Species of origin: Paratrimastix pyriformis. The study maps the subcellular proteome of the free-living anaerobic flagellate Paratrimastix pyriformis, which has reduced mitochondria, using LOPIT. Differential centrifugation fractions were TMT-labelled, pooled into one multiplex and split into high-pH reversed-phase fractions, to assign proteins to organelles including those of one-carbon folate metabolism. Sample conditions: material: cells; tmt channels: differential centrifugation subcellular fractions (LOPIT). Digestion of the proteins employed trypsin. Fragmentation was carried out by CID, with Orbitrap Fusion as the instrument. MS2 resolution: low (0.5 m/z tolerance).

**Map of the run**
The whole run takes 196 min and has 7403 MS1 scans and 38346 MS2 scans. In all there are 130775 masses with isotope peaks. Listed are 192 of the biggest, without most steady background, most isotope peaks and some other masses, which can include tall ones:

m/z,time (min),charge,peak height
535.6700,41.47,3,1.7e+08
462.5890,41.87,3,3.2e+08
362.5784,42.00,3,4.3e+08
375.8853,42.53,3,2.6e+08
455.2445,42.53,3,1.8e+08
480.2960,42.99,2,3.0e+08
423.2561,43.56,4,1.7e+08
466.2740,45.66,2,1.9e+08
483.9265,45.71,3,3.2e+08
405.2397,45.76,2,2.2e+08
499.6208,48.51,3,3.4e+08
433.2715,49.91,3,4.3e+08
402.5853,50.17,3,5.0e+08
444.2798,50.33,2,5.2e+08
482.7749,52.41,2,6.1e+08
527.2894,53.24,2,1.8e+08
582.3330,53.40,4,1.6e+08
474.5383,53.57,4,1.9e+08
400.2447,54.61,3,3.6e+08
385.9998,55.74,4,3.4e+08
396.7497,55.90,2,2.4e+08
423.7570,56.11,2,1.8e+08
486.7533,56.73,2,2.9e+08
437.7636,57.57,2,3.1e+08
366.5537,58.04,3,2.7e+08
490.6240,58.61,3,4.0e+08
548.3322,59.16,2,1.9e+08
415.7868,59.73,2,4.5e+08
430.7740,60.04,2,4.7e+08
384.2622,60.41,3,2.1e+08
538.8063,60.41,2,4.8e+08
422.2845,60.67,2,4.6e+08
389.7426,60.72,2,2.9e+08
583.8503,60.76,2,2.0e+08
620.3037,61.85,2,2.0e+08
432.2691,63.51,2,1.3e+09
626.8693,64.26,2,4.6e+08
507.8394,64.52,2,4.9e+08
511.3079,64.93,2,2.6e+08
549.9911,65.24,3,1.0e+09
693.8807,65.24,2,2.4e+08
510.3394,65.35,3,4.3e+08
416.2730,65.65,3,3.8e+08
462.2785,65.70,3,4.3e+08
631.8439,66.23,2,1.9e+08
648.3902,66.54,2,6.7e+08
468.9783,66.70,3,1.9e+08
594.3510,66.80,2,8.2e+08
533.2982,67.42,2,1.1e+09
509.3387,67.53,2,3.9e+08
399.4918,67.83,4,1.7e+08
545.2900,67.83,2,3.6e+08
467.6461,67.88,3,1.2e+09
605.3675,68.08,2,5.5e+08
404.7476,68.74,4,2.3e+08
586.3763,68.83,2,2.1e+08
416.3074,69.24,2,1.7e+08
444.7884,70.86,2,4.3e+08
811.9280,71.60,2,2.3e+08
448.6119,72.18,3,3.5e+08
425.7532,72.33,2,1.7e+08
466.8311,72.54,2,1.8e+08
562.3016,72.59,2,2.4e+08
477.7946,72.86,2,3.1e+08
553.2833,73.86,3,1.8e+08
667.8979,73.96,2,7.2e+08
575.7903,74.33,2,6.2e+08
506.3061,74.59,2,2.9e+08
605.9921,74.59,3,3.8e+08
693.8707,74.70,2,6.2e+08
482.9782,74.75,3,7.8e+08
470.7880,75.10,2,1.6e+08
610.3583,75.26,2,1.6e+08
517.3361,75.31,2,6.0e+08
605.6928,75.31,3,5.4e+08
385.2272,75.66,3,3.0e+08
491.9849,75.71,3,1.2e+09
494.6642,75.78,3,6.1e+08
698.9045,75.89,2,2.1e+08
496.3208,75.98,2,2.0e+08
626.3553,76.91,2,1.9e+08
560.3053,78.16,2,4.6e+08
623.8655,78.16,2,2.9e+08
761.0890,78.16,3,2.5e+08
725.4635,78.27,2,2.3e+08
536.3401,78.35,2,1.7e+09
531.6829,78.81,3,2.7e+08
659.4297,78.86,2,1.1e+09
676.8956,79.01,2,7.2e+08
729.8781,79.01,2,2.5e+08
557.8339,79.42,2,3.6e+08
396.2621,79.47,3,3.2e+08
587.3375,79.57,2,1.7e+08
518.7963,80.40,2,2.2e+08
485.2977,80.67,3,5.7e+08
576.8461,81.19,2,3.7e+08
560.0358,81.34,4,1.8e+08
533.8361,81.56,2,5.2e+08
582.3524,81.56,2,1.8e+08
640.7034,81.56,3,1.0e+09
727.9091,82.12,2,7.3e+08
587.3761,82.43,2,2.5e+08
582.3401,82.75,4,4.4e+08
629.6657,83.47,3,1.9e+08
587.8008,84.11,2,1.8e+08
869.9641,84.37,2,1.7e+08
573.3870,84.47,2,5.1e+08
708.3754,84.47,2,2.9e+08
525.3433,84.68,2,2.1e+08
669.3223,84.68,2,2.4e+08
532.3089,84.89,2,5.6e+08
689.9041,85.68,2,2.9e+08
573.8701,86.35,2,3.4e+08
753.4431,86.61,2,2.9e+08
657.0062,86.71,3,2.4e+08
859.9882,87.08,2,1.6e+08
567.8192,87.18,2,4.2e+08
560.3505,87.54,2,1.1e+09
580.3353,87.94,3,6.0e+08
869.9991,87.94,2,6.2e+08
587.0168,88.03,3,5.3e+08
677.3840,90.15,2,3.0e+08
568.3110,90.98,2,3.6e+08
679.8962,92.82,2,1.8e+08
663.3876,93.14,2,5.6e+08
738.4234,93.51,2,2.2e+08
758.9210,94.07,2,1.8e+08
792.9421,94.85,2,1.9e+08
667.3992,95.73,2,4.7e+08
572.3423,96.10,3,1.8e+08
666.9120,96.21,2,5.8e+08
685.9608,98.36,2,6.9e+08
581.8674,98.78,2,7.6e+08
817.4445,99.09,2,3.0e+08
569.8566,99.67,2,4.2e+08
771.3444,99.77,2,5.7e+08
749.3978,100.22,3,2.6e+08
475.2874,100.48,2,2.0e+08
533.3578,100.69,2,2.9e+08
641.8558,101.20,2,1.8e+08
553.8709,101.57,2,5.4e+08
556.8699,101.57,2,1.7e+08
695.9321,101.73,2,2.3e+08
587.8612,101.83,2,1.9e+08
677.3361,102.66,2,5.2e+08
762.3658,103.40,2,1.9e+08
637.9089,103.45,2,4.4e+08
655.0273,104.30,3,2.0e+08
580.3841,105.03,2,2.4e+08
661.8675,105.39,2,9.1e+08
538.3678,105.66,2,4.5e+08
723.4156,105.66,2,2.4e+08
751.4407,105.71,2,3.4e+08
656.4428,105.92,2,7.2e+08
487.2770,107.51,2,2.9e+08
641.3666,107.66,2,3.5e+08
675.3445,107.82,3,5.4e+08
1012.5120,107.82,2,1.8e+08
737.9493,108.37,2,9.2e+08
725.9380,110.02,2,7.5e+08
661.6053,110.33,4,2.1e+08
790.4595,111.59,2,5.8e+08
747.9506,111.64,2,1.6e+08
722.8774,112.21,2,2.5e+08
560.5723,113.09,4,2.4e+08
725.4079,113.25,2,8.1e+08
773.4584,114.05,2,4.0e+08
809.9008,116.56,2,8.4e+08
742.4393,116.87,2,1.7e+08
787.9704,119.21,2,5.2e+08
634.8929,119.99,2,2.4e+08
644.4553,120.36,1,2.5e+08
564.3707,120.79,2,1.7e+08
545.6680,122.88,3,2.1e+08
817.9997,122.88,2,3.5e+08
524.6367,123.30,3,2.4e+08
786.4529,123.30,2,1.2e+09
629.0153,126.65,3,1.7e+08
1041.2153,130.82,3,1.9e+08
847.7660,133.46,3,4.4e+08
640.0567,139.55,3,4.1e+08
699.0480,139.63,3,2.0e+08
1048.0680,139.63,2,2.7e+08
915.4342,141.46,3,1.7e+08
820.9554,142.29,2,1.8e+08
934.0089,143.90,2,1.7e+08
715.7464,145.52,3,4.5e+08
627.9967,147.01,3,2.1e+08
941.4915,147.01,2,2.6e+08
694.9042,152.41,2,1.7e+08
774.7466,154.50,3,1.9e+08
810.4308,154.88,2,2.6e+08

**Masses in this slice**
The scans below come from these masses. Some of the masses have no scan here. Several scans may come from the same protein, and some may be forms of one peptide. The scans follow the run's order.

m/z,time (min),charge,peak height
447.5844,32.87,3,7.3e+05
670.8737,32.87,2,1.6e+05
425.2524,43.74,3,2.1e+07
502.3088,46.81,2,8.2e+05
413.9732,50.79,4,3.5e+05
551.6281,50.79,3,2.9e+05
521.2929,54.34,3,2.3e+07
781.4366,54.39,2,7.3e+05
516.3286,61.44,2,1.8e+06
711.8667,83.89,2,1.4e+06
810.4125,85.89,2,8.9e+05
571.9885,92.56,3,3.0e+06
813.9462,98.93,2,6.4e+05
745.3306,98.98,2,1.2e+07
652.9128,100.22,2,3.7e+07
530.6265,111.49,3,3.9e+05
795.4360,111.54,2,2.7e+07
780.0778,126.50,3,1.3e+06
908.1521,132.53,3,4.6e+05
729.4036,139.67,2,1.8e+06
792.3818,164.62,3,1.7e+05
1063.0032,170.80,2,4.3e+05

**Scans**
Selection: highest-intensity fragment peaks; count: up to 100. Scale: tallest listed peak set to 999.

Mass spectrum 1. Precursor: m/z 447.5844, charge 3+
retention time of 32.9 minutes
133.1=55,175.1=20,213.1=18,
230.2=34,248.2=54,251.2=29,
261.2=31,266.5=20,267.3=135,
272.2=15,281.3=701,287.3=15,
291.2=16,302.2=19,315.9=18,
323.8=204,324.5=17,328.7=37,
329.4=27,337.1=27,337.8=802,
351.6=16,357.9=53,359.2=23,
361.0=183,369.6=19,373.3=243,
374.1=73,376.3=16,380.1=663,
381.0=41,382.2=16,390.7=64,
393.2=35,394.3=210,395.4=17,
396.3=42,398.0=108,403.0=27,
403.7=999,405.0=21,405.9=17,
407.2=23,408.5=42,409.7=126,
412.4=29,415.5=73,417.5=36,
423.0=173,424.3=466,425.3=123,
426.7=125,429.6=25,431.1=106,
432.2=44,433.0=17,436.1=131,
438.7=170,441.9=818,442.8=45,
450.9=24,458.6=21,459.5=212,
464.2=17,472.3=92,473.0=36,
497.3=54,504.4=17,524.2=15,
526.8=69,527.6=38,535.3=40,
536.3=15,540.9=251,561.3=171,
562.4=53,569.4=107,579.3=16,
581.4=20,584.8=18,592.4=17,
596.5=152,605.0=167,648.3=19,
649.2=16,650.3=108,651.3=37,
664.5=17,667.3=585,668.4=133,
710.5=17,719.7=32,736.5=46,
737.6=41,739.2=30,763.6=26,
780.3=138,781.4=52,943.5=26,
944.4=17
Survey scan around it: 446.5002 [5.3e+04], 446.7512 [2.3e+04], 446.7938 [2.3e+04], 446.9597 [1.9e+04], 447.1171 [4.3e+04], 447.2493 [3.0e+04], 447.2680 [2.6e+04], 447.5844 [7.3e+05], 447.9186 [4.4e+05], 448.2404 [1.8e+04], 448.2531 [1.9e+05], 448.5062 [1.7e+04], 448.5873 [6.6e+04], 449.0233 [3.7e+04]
Fragment matches: 133.1 (y(1) +N) | 261.2 (y(3) +GA) | 398.0 (y(4) +H) | 497.3 (y(5) +V) | 667.3 (y(7) +AV) | 780.3 (y(8) +L) | 390.7 (y(8)(2+)) | 459.5 (y(9)(2+) +H) | 424.3 (b(2) +(tmt)-GH) | 561.3 (b(3) +H) | 281.3 (b(3)(2+)) | 337.8 (b(4)(2+) +L) | 373.3 (b(5)(2+) +A) | 423.0 (b(6)(2+) +V) | 943.5 (b(7) +V) | 472.3 (b(7)(2+)) | 540.9 (b(8)(2+) +H) | 361.0 (b(8)(3+)) | 569.4 (b(9)(2+) +G) | 605.0 (b(10)(2+) +A) | 403.7 (b(10)(3+)) | 650.3 (y(7)-NH3) | 396.3 (a(2)) | 380.1 (b(9)(3+) or y(4)-H2O) | 441.9 (precursor-H2O(3+)) | 425.3 (b(2)+i) | 562.4 (b(3)+i) | 651.3 (y(7)-NH3+i) | 668.4 (y(7)+i) | 781.4 (y(8)+i) | 944.4 (b(7)+i)
Rank 1: (tmt)-GHHLAVVHGAN
ID confidence: firm
Also possible: -
Source protein: Eukaryotic translation initiation factor 3 subunit B (PAPYR_5684, A0ABQ8UJ95)

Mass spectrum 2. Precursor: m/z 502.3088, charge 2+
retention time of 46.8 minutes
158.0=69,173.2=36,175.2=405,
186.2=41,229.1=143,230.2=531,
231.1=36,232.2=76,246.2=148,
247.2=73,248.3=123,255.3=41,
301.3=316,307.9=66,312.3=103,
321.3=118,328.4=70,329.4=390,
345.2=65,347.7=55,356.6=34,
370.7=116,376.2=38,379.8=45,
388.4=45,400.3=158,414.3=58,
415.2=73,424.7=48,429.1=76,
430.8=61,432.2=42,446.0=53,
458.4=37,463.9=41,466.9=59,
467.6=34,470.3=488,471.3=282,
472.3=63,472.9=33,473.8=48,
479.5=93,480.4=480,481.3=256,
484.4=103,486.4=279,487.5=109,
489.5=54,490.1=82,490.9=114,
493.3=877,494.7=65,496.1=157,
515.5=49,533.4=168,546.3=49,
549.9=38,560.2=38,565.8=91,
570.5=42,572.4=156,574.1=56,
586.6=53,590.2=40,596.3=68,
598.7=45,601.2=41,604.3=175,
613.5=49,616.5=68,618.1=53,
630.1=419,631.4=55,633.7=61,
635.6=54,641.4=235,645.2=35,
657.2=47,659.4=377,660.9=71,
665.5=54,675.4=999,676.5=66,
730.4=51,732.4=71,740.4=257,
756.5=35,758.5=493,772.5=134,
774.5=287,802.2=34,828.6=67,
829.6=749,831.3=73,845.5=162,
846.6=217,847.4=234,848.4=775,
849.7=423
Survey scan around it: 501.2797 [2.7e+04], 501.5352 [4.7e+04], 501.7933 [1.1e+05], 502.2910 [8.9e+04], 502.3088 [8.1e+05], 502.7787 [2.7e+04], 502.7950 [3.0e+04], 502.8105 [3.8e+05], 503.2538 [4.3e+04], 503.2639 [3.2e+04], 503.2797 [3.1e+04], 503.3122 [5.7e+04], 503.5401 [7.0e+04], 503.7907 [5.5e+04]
Fragment matches: 175.2 (y(1) +R) | 246.2 (y(2) +A) | 345.2 (y(3) +V) | 533.4 (y(5) +TS) | 604.3 (y(6) +A) | 675.4 (y(7) +A) | 329.4 (b(1) +(tmt)-V) | 400.3 (b(2) +A) | 471.3 (b(3) +A) | 572.4 (b(4) +T) | 659.4 (b(5) +S) | 758.5 (b(6) +V) | 829.6 (b(7) +A) | 229.1 (y(2)-NH3) | 414.3 (y(4)-H2O) | 641.4 (b(5)-H2O) | 740.4 (b(6)-H2O) | 301.3 (a(1)) | 493.3 (precursor-H2O(2+)) | 472.3 (b(3)+i) | 676.5 (y(7)+i)
Rank 1: (tmt)-VAATSVAR
ID confidence: firm
Also possible: -
Source protein: Pre-mRNA-splicing factor ATP-dependent RNA helicase PRP16 (PAPYR_1186, A0ABQ8USB4)

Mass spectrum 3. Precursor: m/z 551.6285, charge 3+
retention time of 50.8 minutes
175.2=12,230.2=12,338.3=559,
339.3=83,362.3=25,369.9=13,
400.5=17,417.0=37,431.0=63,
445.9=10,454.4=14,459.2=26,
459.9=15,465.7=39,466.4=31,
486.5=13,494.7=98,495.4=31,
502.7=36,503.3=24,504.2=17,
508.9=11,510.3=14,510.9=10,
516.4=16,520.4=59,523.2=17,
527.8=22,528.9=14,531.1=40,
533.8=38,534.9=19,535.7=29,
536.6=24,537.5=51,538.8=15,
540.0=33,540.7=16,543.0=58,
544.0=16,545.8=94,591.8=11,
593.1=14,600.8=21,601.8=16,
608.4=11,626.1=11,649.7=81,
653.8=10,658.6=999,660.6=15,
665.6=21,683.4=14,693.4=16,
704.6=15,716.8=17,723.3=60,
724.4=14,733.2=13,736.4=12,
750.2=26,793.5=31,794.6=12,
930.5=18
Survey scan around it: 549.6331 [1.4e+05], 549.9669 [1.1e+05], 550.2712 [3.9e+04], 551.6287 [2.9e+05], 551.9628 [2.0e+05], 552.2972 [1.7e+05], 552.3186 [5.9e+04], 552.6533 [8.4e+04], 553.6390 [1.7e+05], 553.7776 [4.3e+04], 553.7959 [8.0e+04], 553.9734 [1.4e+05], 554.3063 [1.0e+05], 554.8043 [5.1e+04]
Fragment matches: 338.3 (y(2) +YR) | 665.6 (y(5) +LVD) | 793.5 (y(7) +GA) | 537.5 (b(3) +(tmt)-VAH) | 723.3 (b(5) +AD) | 431.0 (b(6)(2+) +H) | 459.2 (b(7)(2+) +G) | 494.7 (b(8)(2+) +A) | 600.8 (b(10)(2+) +LV) | 658.6 (b(11)(2+) +D) | 649.7 (b(11)-H2O(2+)) | 545.8 (precursor-H2O(3+)) | 724.4 (b(5)+i) | 794.6 (y(7)+i)
Rank 1: (tmt)-VAHADHGALVDYR
ID confidence: firm
Also possible: -
Source protein: Extradiol ring-cleavage dioxygenase (PAPYR_4557, A0ABQ8UPP6)

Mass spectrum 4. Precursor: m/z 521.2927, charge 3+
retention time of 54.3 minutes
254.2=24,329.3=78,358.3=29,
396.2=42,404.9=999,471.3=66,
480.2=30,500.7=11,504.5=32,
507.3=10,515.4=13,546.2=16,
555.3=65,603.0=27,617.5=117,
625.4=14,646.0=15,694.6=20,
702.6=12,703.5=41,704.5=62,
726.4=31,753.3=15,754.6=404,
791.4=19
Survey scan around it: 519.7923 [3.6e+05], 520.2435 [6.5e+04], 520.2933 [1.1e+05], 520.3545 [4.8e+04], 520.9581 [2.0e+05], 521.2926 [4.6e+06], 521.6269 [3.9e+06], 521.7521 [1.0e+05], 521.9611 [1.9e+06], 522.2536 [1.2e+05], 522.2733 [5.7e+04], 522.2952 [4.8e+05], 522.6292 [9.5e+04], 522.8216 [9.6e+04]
Fragment matches: 329.3 (y(3) +GPR) | 555.3 (y(5) +PE) | 404.9 (y(7)(2+) +PR) | 603.0 (y(11)(2+)) | 358.3 (b(1) +(tmt)-Q) | 471.3 (b(2) +L) | 754.6 (b(5) +PGE) | 504.5 (b(7)(2+) +PR) | 617.5 (b(9)(2+) +PE) | 694.6 (b(11)(2+) +GP) | 254.2 (y(2)-H2O)
Rank 1: (tmt)-QLPGEPRPEGPR
ID confidence: firm
Also possible: -
Source protein: Eukaryotic translation initiation factor 3 subunit B (PAPYR_5684, A0ABQ8UJ95)

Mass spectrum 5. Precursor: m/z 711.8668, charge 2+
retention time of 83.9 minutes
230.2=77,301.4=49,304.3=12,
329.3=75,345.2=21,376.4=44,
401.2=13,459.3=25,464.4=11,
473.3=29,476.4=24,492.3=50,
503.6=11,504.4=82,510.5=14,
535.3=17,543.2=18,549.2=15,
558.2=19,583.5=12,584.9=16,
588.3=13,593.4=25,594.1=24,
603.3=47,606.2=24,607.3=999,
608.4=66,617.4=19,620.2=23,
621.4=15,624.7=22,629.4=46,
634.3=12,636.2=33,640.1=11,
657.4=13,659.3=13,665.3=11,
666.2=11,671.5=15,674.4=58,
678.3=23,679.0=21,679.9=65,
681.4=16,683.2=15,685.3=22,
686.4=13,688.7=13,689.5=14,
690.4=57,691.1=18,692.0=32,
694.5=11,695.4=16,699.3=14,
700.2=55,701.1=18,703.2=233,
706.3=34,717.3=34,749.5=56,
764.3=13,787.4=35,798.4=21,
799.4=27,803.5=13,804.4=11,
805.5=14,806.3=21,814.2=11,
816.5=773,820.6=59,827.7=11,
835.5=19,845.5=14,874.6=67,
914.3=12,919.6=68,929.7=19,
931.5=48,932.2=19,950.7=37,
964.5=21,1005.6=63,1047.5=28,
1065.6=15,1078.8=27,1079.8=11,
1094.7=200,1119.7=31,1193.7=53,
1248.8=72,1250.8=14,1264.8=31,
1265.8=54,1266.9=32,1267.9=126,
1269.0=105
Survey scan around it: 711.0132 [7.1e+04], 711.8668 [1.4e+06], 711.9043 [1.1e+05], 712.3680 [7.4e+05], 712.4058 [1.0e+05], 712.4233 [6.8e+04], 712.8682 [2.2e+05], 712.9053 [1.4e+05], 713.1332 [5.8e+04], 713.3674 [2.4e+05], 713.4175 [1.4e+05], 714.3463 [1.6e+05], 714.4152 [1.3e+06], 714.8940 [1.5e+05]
Fragment matches: 816.5 (y(7)) | 931.5 (y(8) +D) | 1094.7 (y(9) +Y) | 329.3 (b(1) +(tmt)-V) | 492.3 (b(2) +Y) | 607.3 (b(3) +D) | 874.6 (b(6) +VPA) | 1005.6 (b(7) +M) | 1119.7 (b(8) +N) | 1248.8 (b(9) +E) | 603.3 (y(5)-NH3) | 798.4 (y(7)-H2O) | 799.4 (y(7)-NH3) | 301.4 (a(1)) | 703.2 (precursor-H2O(2+)) | 608.4 (b(3)+i)
Rank 1: (tmt)-VYDVPAMNER
ID confidence: firm
Also possible: -
Source protein: Eukaryotic translation initiation factor 3 subunit B (PAPYR_5684, A0ABQ8UJ95)

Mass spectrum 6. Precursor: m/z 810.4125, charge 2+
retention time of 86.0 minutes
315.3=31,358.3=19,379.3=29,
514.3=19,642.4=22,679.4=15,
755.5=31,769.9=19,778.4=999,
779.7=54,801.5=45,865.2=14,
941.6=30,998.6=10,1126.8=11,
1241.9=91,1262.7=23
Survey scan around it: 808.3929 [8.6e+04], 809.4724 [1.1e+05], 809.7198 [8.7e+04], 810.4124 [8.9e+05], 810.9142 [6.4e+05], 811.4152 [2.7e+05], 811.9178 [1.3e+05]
Fragment matches: 379.3 (y(3) +M(ox)GR) | 679.4 (y(7)) | 1262.7 (y(12)) | 358.3 (b(1) +(tmt)-Q) | 514.3 (b(3) +GV) | 642.4 (b(4) +Q) | 755.5 (b(5) +L) | 941.6 (b(6) +W) | 998.6 (b(7) +G) | 1126.8 (b(9) +GA) | 1241.9 (b(10) +D) | 801.5 (precursor-H2O(2+))
Rank 1: (tmt)-QGVQLWGGADM(ox)GR
ID confidence: firm
Also possible: -
Source protein: Eukaryotic translation initiation factor 3 subunit B (PAPYR_5684, A0ABQ8UJ95)

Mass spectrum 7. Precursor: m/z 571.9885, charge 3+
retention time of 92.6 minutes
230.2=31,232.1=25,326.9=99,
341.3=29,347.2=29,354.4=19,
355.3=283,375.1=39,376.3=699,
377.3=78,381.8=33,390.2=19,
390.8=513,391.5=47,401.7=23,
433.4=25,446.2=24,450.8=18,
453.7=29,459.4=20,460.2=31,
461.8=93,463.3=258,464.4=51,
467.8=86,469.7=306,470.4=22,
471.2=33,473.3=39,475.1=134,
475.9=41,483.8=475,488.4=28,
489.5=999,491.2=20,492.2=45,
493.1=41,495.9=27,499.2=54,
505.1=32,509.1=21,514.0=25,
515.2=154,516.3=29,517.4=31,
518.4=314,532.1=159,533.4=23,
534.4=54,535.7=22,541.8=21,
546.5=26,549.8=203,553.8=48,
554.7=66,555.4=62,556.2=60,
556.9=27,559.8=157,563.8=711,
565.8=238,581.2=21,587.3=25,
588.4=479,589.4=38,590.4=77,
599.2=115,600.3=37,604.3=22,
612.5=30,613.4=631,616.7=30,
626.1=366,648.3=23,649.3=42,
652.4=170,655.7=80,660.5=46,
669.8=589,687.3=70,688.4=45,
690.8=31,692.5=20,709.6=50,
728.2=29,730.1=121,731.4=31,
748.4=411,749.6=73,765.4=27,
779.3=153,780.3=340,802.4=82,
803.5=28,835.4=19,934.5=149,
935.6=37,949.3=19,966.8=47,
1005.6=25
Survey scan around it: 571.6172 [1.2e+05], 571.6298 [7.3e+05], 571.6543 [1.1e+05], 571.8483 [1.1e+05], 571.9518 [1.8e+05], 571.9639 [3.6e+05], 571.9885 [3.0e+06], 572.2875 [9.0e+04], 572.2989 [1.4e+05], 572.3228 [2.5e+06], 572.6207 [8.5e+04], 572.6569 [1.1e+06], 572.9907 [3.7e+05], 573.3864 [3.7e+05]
Fragment matches: 376.3 (y(1) +K(tmt)) | 489.5 (y(2) +L) | 588.4 (y(3) +V) | 748.4 (y(4) +C(cam)) | 934.5 (y(5) +W) | 467.8 (y(5)(2+)) | 1005.6 (y(6) +A) | 532.1 (y(7)(2+) +G) | 515.2 (b(3) +(tmt)-GID) | 652.4 (b(4) +H) | 326.9 (b(4)(2+)) | 355.3 (b(5)(2+) +G) | 780.3 (b(6) +A) | 390.8 (b(6)(2+)) | 483.8 (b(7)(2+) +W) | 563.8 (b(8)(2+) +C(cam)) | 613.4 (b(9)(2+) +V) | 669.8 (b(10)(2+) +L) | 377.3 (y(1)+i) | 516.3 (b(3)+i) | 589.4 (y(3)+i) | 749.6 (y(4)+i) | 935.6 (y(5)+i)
Rank 1: (tmt)-GIDHGAWC(cam)VLK(tmt)
ID confidence: firm
Also possible: -
Source protein: Extradiol ring-cleavage dioxygenase (PAPYR_4557, A0ABQ8UPP6)

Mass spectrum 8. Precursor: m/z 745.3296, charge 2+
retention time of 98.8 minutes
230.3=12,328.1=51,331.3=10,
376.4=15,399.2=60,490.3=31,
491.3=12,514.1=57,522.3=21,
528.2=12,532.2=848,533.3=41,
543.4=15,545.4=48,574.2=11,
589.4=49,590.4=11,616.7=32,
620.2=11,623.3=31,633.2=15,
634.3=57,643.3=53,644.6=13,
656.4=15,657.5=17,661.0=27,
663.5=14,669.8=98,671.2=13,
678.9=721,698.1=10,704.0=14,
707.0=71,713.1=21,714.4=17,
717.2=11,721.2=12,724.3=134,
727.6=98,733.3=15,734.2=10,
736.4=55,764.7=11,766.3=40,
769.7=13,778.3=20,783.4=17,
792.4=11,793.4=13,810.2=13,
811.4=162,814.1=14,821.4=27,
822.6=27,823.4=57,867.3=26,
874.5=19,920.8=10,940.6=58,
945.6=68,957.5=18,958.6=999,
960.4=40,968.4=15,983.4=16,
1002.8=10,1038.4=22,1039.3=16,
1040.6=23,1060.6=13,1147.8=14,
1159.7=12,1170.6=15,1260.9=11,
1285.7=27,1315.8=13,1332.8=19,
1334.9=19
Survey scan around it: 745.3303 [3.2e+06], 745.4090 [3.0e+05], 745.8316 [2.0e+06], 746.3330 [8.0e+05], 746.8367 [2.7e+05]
Fragment matches: 532.2 (y(5)) | 766.3 (y(7) +SF) | 867.3 (y(8) +T) | 522.3 (b(2) +(tmt)-EY) | 623.3 (b(3) +T) | 724.3 (b(4) +T) | 811.4 (b(5) +S) | 958.6 (b(6) +F) | 1285.7 (b(9) +PDD) | 514.1 (y(5)-H2O) | 940.6 (b(6)-H2O) | 736.4 (precursor-H2O(2+)) | 533.3 (y(5)+i)
Rank 1: (tmt)-EYTTSFPDDAD
ID confidence: firm
Also possible: -
Source protein: Eukaryotic translation initiation factor 3 subunit B (PAPYR_5684, A0ABQ8UJ95)

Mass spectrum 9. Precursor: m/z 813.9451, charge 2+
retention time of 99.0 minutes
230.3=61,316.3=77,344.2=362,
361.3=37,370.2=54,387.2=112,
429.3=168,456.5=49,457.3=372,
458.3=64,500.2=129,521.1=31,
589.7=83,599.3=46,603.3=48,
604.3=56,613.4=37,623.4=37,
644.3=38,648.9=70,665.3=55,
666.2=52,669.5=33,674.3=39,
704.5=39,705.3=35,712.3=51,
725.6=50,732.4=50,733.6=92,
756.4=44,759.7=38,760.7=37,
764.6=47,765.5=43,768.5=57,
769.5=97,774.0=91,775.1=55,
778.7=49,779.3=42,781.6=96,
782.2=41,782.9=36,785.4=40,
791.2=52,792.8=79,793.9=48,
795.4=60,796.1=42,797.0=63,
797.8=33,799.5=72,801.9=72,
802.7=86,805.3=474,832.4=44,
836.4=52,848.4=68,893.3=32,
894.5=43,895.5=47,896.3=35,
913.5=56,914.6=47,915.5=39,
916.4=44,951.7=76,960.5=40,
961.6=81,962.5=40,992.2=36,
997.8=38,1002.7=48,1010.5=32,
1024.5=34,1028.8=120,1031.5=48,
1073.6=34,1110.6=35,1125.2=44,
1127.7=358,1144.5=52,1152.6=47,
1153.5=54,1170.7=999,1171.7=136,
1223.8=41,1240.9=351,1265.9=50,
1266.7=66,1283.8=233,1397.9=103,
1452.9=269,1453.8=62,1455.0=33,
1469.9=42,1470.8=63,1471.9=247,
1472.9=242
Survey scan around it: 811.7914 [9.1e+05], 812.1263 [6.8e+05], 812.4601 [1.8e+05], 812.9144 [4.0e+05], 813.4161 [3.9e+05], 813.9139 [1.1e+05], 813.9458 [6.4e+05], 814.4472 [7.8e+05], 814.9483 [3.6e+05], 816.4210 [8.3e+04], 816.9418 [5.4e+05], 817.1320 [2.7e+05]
Fragment matches: 387.2 (y(3) +PDR) | 500.2 (y(4) +L) | 599.3 (y(5) +V) | 799.5 (y(7) +SL) | 1073.6 (y(9) +C(cam)N) | 1170.7 (y(10) +P) | 1283.8 (y(11) +L) | 344.2 (b(1) +(tmt)-N) | 457.3 (b(2) +L) | 1028.8 (b(7)) | 1127.7 (b(8) +V) | 1240.9 (b(9) +L) | 1452.9 (b(11) +PD) | 781.6 (y(7)-H2O) | 1152.6 (y(10)-H2O) | 1265.9 (y(11)-H2O) | 1010.5 (b(7)-H2O) | 1110.6 (b(8)-NH3) | 1223.8 (b(9)-NH3) | 316.3 (a(1)) | 429.3 (a(2)) | 805.3 (precursor-H2O(2+)) | 458.3 (b(2)+i) | 1171.7 (y(10)+i) | 1453.8 (b(11)+i)
Rank 1: (tmt)-NLPC(cam)NSLVLPDR
ID confidence: firm
Also possible: -
Source protein: Eukaryotic translation initiation factor 3 subunit B (PAPYR_5684, A0ABQ8UJ95)

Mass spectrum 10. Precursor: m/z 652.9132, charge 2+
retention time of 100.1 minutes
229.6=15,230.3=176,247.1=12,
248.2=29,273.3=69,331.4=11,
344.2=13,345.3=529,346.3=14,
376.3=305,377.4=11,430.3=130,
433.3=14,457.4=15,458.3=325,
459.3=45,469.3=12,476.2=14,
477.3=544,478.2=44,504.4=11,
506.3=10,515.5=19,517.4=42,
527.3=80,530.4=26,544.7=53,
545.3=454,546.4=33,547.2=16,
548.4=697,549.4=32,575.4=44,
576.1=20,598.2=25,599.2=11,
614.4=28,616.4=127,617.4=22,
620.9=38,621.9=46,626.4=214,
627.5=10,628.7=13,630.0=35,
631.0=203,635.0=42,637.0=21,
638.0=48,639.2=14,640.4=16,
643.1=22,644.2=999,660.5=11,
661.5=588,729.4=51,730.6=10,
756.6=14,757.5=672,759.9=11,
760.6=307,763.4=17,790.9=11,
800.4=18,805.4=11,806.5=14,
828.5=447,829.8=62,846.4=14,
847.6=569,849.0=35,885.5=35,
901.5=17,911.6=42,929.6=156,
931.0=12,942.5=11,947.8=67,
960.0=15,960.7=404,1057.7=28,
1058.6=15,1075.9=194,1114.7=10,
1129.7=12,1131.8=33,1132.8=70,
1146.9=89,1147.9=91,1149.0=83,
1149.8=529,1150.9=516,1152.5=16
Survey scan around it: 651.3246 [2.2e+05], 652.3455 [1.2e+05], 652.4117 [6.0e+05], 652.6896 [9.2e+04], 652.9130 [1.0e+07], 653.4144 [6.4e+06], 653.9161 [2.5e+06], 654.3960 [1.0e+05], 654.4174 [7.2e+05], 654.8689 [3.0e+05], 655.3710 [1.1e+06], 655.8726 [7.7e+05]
Fragment matches: 376.3 (y(1) +K(tmt)) | 477.3 (y(2) +T) | 548.4 (y(3) +A) | 661.5 (y(4) +L) | 760.6 (y(5) +V) | 847.6 (y(6) +S) | 960.7 (y(7) +L) | 345.3 (b(1) +(tmt)-D) | 458.3 (b(2) +L) | 545.3 (b(3) +S) | 757.5 (b(5) +VL) | 828.5 (b(6) +A) | 929.6 (b(7) +T) | 530.4 (y(3)-H2O) | 527.3 (b(3)-H2O) | 626.4 (b(4)-H2O) | 911.6 (b(7)-H2O) | 430.3 (a(2)) | 517.4 (a(3)) | 616.4 (a(4)) | 644.2 (precursor-H2O(2+)) | 377.4 (y(1)+i) | 459.3 (b(2)+i) | 478.2 (y(2)+i) | 546.4 (b(3)+i) | 549.4 (y(3)+i) | 627.5 (b(4)-H2O+i)
Rank 1: (tmt)-DLSVLATK(tmt)
ID confidence: firm
Also possible: -
Source protein: Eukaryotic translation initiation factor 3 subunit B (PAPYR_5684, A0ABQ8UJ95)

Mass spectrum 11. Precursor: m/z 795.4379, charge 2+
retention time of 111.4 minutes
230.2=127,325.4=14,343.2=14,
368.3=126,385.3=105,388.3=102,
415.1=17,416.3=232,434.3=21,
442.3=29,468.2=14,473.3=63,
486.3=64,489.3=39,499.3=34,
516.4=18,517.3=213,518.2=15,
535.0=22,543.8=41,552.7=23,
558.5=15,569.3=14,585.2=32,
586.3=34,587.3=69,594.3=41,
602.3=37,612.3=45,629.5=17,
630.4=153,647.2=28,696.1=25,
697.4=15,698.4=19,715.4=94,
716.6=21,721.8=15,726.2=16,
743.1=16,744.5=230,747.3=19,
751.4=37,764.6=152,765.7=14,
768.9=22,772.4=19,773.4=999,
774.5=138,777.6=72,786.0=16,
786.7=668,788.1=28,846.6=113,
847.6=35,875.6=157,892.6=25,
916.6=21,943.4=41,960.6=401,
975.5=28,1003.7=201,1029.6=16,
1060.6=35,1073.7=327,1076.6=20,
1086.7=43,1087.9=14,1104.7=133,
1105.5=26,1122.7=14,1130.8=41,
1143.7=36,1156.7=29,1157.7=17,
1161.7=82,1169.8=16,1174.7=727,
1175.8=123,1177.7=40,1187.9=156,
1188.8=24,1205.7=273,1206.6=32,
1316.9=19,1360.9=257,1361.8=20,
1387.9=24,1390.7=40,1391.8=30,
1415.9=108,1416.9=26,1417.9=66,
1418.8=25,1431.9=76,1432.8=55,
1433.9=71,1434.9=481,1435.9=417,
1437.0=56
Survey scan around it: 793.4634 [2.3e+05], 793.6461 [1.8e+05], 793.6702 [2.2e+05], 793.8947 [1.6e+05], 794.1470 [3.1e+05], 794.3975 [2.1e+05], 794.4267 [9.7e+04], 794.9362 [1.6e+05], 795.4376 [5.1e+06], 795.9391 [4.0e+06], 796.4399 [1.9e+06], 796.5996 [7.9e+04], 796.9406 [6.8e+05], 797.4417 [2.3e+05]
Fragment matches: 385.3 (y(3) +PLR) | 486.3 (y(4) +T) | 715.4 (y(6) +QT) | 846.6 (y(7) +M) | 960.6 (y(8) +N) | 1073.7 (y(9) +I) | 1174.7 (y(10) +T) | 416.3 (b(1) +(tmt)-W) | 517.3 (b(2) +T) | 630.4 (b(3) +I) | 744.5 (b(4) +N) | 875.6 (b(5) +M) | 1003.7 (b(6) +Q) | 1104.7 (b(7) +T) | 1205.7 (b(8) +T) | 1415.9 (b(10) +PL) | 368.3 (y(3)-NH3) | 1156.7 (y(10)-H2O) | 499.3 (b(2)-H2O) | 1086.7 (b(7)-H2O) | 388.3 (a(1)) | 489.3 (a(2)) | 1177.7 (a(8)) | 1387.9 (a(10)) | 786.7 (precursor-H2O(2+)) | 518.2 (b(2)+i) | 1087.9 (b(7)-H2O+i) | 1105.5 (b(7)+i) | 1175.8 (y(10)+i) | 1206.6 (b(8)+i) | 1416.9 (b(10)+i)
Rank 1: (tmt)-WTINMQTTPLR
ID confidence: firm
Also possible: -
Source protein: Eukaryotic translation initiation factor 3 subunit B (PAPYR_5684, A0ABQ8UJ95)

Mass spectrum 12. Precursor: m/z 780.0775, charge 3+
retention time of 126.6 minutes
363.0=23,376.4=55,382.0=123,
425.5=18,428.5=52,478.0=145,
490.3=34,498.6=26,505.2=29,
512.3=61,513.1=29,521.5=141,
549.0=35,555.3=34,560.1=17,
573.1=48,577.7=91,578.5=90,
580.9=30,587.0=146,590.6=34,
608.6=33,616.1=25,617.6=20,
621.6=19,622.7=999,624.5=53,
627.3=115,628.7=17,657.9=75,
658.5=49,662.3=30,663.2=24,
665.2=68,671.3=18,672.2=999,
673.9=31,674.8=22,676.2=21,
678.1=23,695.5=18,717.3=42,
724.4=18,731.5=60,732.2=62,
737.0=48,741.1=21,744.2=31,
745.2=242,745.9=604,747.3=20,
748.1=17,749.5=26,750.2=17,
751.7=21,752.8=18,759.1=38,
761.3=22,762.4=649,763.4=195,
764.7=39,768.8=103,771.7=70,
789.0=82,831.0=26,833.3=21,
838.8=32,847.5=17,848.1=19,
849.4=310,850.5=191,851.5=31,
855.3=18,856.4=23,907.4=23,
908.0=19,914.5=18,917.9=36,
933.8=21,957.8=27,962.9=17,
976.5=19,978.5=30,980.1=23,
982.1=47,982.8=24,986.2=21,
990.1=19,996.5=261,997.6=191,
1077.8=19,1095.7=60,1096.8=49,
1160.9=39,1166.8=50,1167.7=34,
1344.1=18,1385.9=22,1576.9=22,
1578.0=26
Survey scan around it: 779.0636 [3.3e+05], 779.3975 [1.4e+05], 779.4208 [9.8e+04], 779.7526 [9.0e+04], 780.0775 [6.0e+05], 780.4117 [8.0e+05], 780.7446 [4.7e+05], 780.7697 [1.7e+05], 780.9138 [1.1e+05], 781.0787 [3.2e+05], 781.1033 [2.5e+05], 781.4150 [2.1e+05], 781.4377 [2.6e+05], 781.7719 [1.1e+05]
Fragment matches: 376.4 (y(1) +K(tmt)) | 762.4 (y(4) +PC(cam)E) | 382.0 (y(4)(2+)) | 849.4 (y(5) +S) | 996.5 (y(6) +F) | 1095.7 (y(7) +V) | 856.4 (y(13)(2+)) | 490.3 (b(2) +(tmt)-FL) | 627.3 (b(3) +H) | 724.4 (b(4) +P) | 478.0 (b(6)(2+) +MV) | 521.5 (b(7)(2+) +S) | 587.0 (b(8)(2+) +M) | 622.7 (b(9)(2+) +A) | 672.2 (b(10)(2+) +V) | 745.2 (b(11)(2+) +F) | 1576.9 (b(12) +S) | 789.0 (b(12)(2+)) | 978.5 (y(6)-H2O) | 577.7 (b(8)-H2O(2+)) | 763.4 (y(4)+i) | 850.5 (y(5)+i) | 997.6 (y(6)+i) | 1096.8 (y(7)+i) | 1578.0 (b(12)+i)
Rank 1: (tmt)-FLHPMVSMAVFSPC(cam)EK(tmt)
ID confidence: firm
Also possible: -
Source protein: Eukaryotic translation initiation factor 3 subunit B (PAPYR_5684, A0ABQ8UJ95)

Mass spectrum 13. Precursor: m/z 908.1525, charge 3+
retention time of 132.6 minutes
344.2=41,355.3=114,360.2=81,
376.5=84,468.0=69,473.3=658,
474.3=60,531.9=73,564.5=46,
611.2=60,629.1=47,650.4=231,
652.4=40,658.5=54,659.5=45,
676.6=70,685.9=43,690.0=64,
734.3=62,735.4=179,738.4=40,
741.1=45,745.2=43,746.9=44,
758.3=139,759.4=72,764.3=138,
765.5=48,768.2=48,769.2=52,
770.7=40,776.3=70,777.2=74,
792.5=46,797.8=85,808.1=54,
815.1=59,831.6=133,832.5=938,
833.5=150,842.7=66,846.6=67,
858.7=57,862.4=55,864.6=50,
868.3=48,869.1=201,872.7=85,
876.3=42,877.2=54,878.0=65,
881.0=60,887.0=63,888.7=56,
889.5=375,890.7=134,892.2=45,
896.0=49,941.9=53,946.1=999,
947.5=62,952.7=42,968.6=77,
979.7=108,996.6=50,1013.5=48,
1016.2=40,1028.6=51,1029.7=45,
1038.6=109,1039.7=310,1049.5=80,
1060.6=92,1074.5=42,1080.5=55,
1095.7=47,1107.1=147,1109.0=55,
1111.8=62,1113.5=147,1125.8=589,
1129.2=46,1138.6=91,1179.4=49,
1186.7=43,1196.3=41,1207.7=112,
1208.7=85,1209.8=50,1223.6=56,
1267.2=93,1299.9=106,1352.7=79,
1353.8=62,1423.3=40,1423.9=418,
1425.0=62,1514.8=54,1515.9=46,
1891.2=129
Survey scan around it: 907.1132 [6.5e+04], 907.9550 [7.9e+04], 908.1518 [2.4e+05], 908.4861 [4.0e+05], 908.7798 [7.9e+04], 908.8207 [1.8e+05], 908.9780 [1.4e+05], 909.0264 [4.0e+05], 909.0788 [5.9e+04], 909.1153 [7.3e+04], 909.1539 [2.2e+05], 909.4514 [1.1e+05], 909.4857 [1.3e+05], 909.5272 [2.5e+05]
Fragment matches: 376.5 (y(1) +K(tmt)) | 473.3 (y(2) +P) | 1299.9 (y(9)) | 650.4 (y(9)(2+)) | 685.9 (y(10)(2+) +A) | 1891.2 (y(14)) | 1060.6 (b(8)) | 1223.6 (b(9) +Y) | 1352.7 (b(10) +E) | 1423.9 (b(11) +A) | 889.5 (b(14)(2+) +PQQ(deam)) | 1125.8 (b(18)(2+)) | 872.7 (y(13)-H2O(2+)) | 735.4 (y(4) or b(5)) | 832.5 (y(5) or b(6)) | 946.1 (y(14)(2+) or b(15)(2+)) | 474.3 (y(2)+i) | 1353.8 (b(10)+i) | 1425.0 (b(11)+i)
Rank 1: (tmt)-AYGDVPEVYEAPQQ(deam)LPYVPK(tmt)
ID confidence: fair
Also possible: (tmt)-AYGDVPEVYEAPQ(deam)QLPYVPK(tmt) (speculative)
The doubt is over which residue is modified.
Source protein: Eukaryotic translation initiation factor 3 subunit B (PAPYR_5684, A0ABQ8UJ95)

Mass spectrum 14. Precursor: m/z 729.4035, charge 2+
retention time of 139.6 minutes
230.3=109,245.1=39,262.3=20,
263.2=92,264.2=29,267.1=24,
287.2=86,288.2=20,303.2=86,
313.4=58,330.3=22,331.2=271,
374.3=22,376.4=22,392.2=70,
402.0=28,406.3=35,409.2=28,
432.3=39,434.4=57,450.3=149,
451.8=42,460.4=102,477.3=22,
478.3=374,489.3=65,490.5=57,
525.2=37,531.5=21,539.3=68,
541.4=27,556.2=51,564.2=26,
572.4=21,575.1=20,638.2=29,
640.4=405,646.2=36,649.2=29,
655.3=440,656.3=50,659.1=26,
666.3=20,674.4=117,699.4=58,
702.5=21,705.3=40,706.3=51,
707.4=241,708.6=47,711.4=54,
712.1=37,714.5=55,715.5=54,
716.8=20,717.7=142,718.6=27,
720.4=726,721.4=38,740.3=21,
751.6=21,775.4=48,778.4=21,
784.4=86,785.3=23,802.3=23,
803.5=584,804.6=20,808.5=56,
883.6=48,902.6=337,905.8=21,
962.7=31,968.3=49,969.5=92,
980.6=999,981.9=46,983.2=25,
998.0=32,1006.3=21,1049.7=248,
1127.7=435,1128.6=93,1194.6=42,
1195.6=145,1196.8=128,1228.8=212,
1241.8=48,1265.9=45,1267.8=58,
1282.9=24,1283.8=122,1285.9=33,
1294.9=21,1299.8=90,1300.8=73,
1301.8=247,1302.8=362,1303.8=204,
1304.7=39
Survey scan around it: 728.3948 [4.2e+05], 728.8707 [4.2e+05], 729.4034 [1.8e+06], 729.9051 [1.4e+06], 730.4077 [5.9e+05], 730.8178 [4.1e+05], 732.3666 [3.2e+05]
Fragment matches: 262.3 (y(2) +SR) | 409.2 (y(3) +F) | 556.2 (y(4) +F) | 655.3 (y(5) +V) | 784.4 (y(6) +E) | 883.6 (y(7) +V) | 980.6 (y(8) +P) | 1127.7 (y(9) +F) | 331.2 (b(1) +(tmt)-T) | 478.3 (b(2) +F) | 674.4 (b(4) +PV) | 803.5 (b(5) +E) | 902.6 (b(6) +V) | 1049.7 (b(7) +F) | 1283.8 (b(9) +FS) | 245.1 (y(2)-NH3) | 392.2 (y(3)-NH3) | 539.3 (y(4)-NH3) | 460.4 (b(2)-H2O) | 1265.9 (b(9)-H2O) | 303.2 (a(1)) | 450.3 (a(2)) | 720.4 (precursor-H2O(2+)) | 804.6 (b(5)+i) | 1128.6 (y(9)+i)
Rank 1: (tmt)-TFPVEVFFSR
ID confidence: firm
Also possible: -
Source protein: Pre-mRNA-splicing factor ATP-dependent RNA helicase PRP16 (PAPYR_1186, A0ABQ8USB4)

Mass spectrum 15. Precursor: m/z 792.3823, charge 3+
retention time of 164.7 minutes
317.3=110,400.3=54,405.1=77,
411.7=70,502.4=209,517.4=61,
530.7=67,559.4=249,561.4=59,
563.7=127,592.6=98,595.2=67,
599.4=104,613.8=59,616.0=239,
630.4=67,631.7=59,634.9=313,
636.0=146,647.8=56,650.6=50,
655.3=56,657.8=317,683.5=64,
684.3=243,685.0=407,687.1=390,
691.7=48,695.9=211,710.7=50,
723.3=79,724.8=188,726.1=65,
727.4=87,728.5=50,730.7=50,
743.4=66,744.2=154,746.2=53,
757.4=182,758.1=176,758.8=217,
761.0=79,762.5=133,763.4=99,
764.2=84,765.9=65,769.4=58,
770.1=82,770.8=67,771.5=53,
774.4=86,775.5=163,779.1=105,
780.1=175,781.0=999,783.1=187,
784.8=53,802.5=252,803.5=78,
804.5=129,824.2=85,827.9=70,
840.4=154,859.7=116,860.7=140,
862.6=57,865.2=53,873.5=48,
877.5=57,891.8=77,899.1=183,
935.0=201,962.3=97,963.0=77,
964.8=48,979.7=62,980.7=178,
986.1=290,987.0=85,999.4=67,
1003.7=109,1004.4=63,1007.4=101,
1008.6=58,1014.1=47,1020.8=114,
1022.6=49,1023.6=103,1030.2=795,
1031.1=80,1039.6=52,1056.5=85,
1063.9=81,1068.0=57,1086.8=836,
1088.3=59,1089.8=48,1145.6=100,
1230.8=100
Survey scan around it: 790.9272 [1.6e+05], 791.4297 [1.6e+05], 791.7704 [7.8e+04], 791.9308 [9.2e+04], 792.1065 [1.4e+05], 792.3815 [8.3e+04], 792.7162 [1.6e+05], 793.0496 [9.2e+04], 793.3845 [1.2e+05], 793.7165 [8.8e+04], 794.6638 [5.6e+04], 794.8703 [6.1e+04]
Fragment matches: 317.3 (y(4)) | 1145.6 (y(10)) | 400.3 (b(2) +(tmt)-VA) | 727.4 (b(5) +PET) | 840.4 (b(6) +L) | 1003.7 (b(7) +Y) | 1230.8 (b(10) +GGL) | 616.0 (b(10)(2+)) | 695.9 (b(11)(2+) +C(cam)) | 899.1 (b(14)(2+) +MDC(cam)) | 980.7 (b(15)(2+) +Y) | 1030.2 (b(16)(2+) +V) | 1086.8 (b(17)(2+) +I) | 687.1 (b(11)-H2O(2+)) | 728.5 (b(5)+i)
Rank 1: (tmt)-VAPETLYGGLC(cam)MDC(cam)YVIGGA
ID confidence: good
Also possible: -
Source protein: Extradiol ring-cleavage dioxygenase (PAPYR_4557, A0ABQ8UPP6)

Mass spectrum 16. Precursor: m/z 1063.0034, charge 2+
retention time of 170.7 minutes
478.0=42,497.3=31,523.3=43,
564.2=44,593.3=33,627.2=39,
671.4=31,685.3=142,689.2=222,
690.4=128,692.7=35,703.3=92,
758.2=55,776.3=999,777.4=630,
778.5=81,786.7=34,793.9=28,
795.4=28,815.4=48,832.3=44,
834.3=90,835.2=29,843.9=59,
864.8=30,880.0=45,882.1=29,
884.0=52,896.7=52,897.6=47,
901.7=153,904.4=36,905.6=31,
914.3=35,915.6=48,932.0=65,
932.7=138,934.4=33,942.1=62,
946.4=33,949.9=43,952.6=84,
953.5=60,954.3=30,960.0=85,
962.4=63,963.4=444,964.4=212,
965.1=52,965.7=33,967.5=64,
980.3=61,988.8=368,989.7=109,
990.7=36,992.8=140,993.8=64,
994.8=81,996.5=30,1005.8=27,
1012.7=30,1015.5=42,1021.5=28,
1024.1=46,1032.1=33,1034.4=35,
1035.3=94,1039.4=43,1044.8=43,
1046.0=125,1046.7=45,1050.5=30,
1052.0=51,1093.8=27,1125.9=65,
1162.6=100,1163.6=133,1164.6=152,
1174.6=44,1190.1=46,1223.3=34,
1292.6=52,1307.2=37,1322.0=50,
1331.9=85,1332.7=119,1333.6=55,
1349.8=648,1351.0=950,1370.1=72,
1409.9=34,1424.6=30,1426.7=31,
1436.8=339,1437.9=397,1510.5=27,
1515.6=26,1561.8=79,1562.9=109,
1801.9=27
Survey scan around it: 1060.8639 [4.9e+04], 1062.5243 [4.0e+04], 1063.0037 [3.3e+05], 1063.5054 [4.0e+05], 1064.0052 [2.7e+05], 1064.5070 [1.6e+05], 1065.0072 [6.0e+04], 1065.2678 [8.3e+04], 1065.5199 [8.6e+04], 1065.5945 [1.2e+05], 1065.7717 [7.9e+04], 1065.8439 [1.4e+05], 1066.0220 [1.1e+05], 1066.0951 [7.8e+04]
Fragment matches: 689.2 (y(6)) | 776.3 (y(7) +S) | 962.4 (y(8) +W) | 1162.6 (y(10) +VT) | 703.3 (b(4)) | 834.3 (b(5) +M) | 963.4 (b(6) +E) | 1163.6 (b(8) +VT) | 1349.8 (b(9) +W) | 1436.8 (b(10) +S) | 671.4 (y(6)-H2O) | 758.2 (y(7)-H2O) | 685.3 (b(4)-H2O) | 946.4 (b(6)-NH3) | 1332.7 (b(9)-NH3) | 1515.6 (b(11)-H2O) | 690.4 (y(6)+i) | 777.4 (y(7)+i) | 835.2 (b(5)+i) | 964.4 (b(6)+i) | 1333.6 (b(9)-NH3+i)
Rank 1: (tmt)-MDNLMEVTWSPSQNLM
ID confidence: fair
Also possible: -
Source protein: Eukaryotic translation initiation factor 3 subunit B (PAPYR_5684, A0ABQ8UJ95), if the peptide is right

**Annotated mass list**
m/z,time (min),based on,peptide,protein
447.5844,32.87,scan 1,(tmt)-GHHLAVVHGAN,Eukaryotic translation initiation factor 3 subunit B (A0ABQ8UJ95)
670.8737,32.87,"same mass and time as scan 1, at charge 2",(tmt)-GHHLAVVHGAN,Eukaryotic translation initiation factor 3 subunit B (A0ABQ8UJ95)
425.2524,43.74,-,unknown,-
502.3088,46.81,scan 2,(tmt)-VAATSVAR,Pre-mRNA-splicing factor ATP-dependent RNA helicase PRP16 (A0ABQ8USB4)
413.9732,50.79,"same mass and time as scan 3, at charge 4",(tmt)-VAHADHGALVDYR,Extradiol ring-cleavage dioxygenase (A0ABQ8UPP6)
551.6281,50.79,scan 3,(tmt)-VAHADHGALVDYR,Extradiol ring-cleavage dioxygenase (A0ABQ8UPP6)
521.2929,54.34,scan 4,(tmt)-QLPGEPRPEGPR,Eukaryotic translation initiation factor 3 subunit B (A0ABQ8UJ95)
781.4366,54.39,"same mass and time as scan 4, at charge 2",(tmt)-QLPGEPRPEGPR,Eukaryotic translation initiation factor 3 subunit B (A0ABQ8UJ95)
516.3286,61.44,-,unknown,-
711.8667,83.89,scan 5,(tmt)-VYDVPAMNER,Eukaryotic translation initiation factor 3 subunit B (A0ABQ8UJ95)
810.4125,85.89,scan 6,(tmt)-QGVQLWGGADM(ox)GR,Eukaryotic translation initiation factor 3 subunit B (A0ABQ8UJ95)
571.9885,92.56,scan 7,(tmt)-GIDHGAWC(cam)VLK(tmt),Extradiol ring-cleavage dioxygenase (A0ABQ8UPP6)
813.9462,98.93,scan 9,(tmt)-NLPC(cam)NSLVLPDR,Eukaryotic translation initiation factor 3 subunit B (A0ABQ8UJ95)
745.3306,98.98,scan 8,(tmt)-EYTTSFPDDAD,Eukaryotic translation initiation factor 3 subunit B (A0ABQ8UJ95)
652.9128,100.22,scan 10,(tmt)-DLSVLATK(tmt),Eukaryotic translation initiation factor 3 subunit B (A0ABQ8UJ95)
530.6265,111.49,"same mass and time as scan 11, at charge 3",(tmt)-WTINMQTTPLR,Eukaryotic translation initiation factor 3 subunit B (A0ABQ8UJ95)
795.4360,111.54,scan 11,(tmt)-WTINMQTTPLR,Eukaryotic translation initiation factor 3 subunit B (A0ABQ8UJ95)
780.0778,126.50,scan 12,(tmt)-FLHPMVSMAVFSPC(cam)EK(tmt),Eukaryotic translation initiation factor 3 subunit B (A0ABQ8UJ95)
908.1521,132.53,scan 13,(tmt)-AYGDVPEVYEAPQQ(deam)LPYVPK(tmt) (site uncertain),Eukaryotic translation initiation factor 3 subunit B (A0ABQ8UJ95)
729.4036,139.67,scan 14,(tmt)-TFPVEVFFSR,Pre-mRNA-splicing factor ATP-dependent RNA helicase PRP16 (A0ABQ8USB4)
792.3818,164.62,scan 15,(tmt)-VAPETLYGGLC(cam)MDC(cam)YVIGGA,Extradiol ring-cleavage dioxygenase (A0ABQ8UPP6)
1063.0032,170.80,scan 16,(tmt)-MDNLMEVTWSPSQNLM (uncertain),"Eukaryotic translation initiation factor 3 subunit B (A0ABQ8UJ95), if the peptide is right"

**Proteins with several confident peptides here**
- Scans 1, 4, 5, 6, 8, 9, 10, 11, 12 and 13: 10 peptides of Eukaryotic translation initiation factor 3 subunit B (PAPYR_5684, A0ABQ8UJ95). These scans cover residues 121-140, 204-216, 220-235, 266-277, 314-324, 344-353, 393-400, 445-456, 466-476 and 735-745 of its 745 residues. Scan 16 may belong here too.
- Scans 2 and 14: 2 peptides of Pre-mRNA-splicing factor ATP-dependent RNA helicase PRP16 (PAPYR_1186, A0ABQ8USB4). These scans cover residues 515-522 and 666-675 of its 925 residues.
- Scans 3, 7 and 15: 3 peptides of Extradiol ring-cleavage dioxygenase (PAPYR_4557, A0ABQ8UPP6). These scans cover residues 113-123, 201-213 and 247-266 of its 266 residues.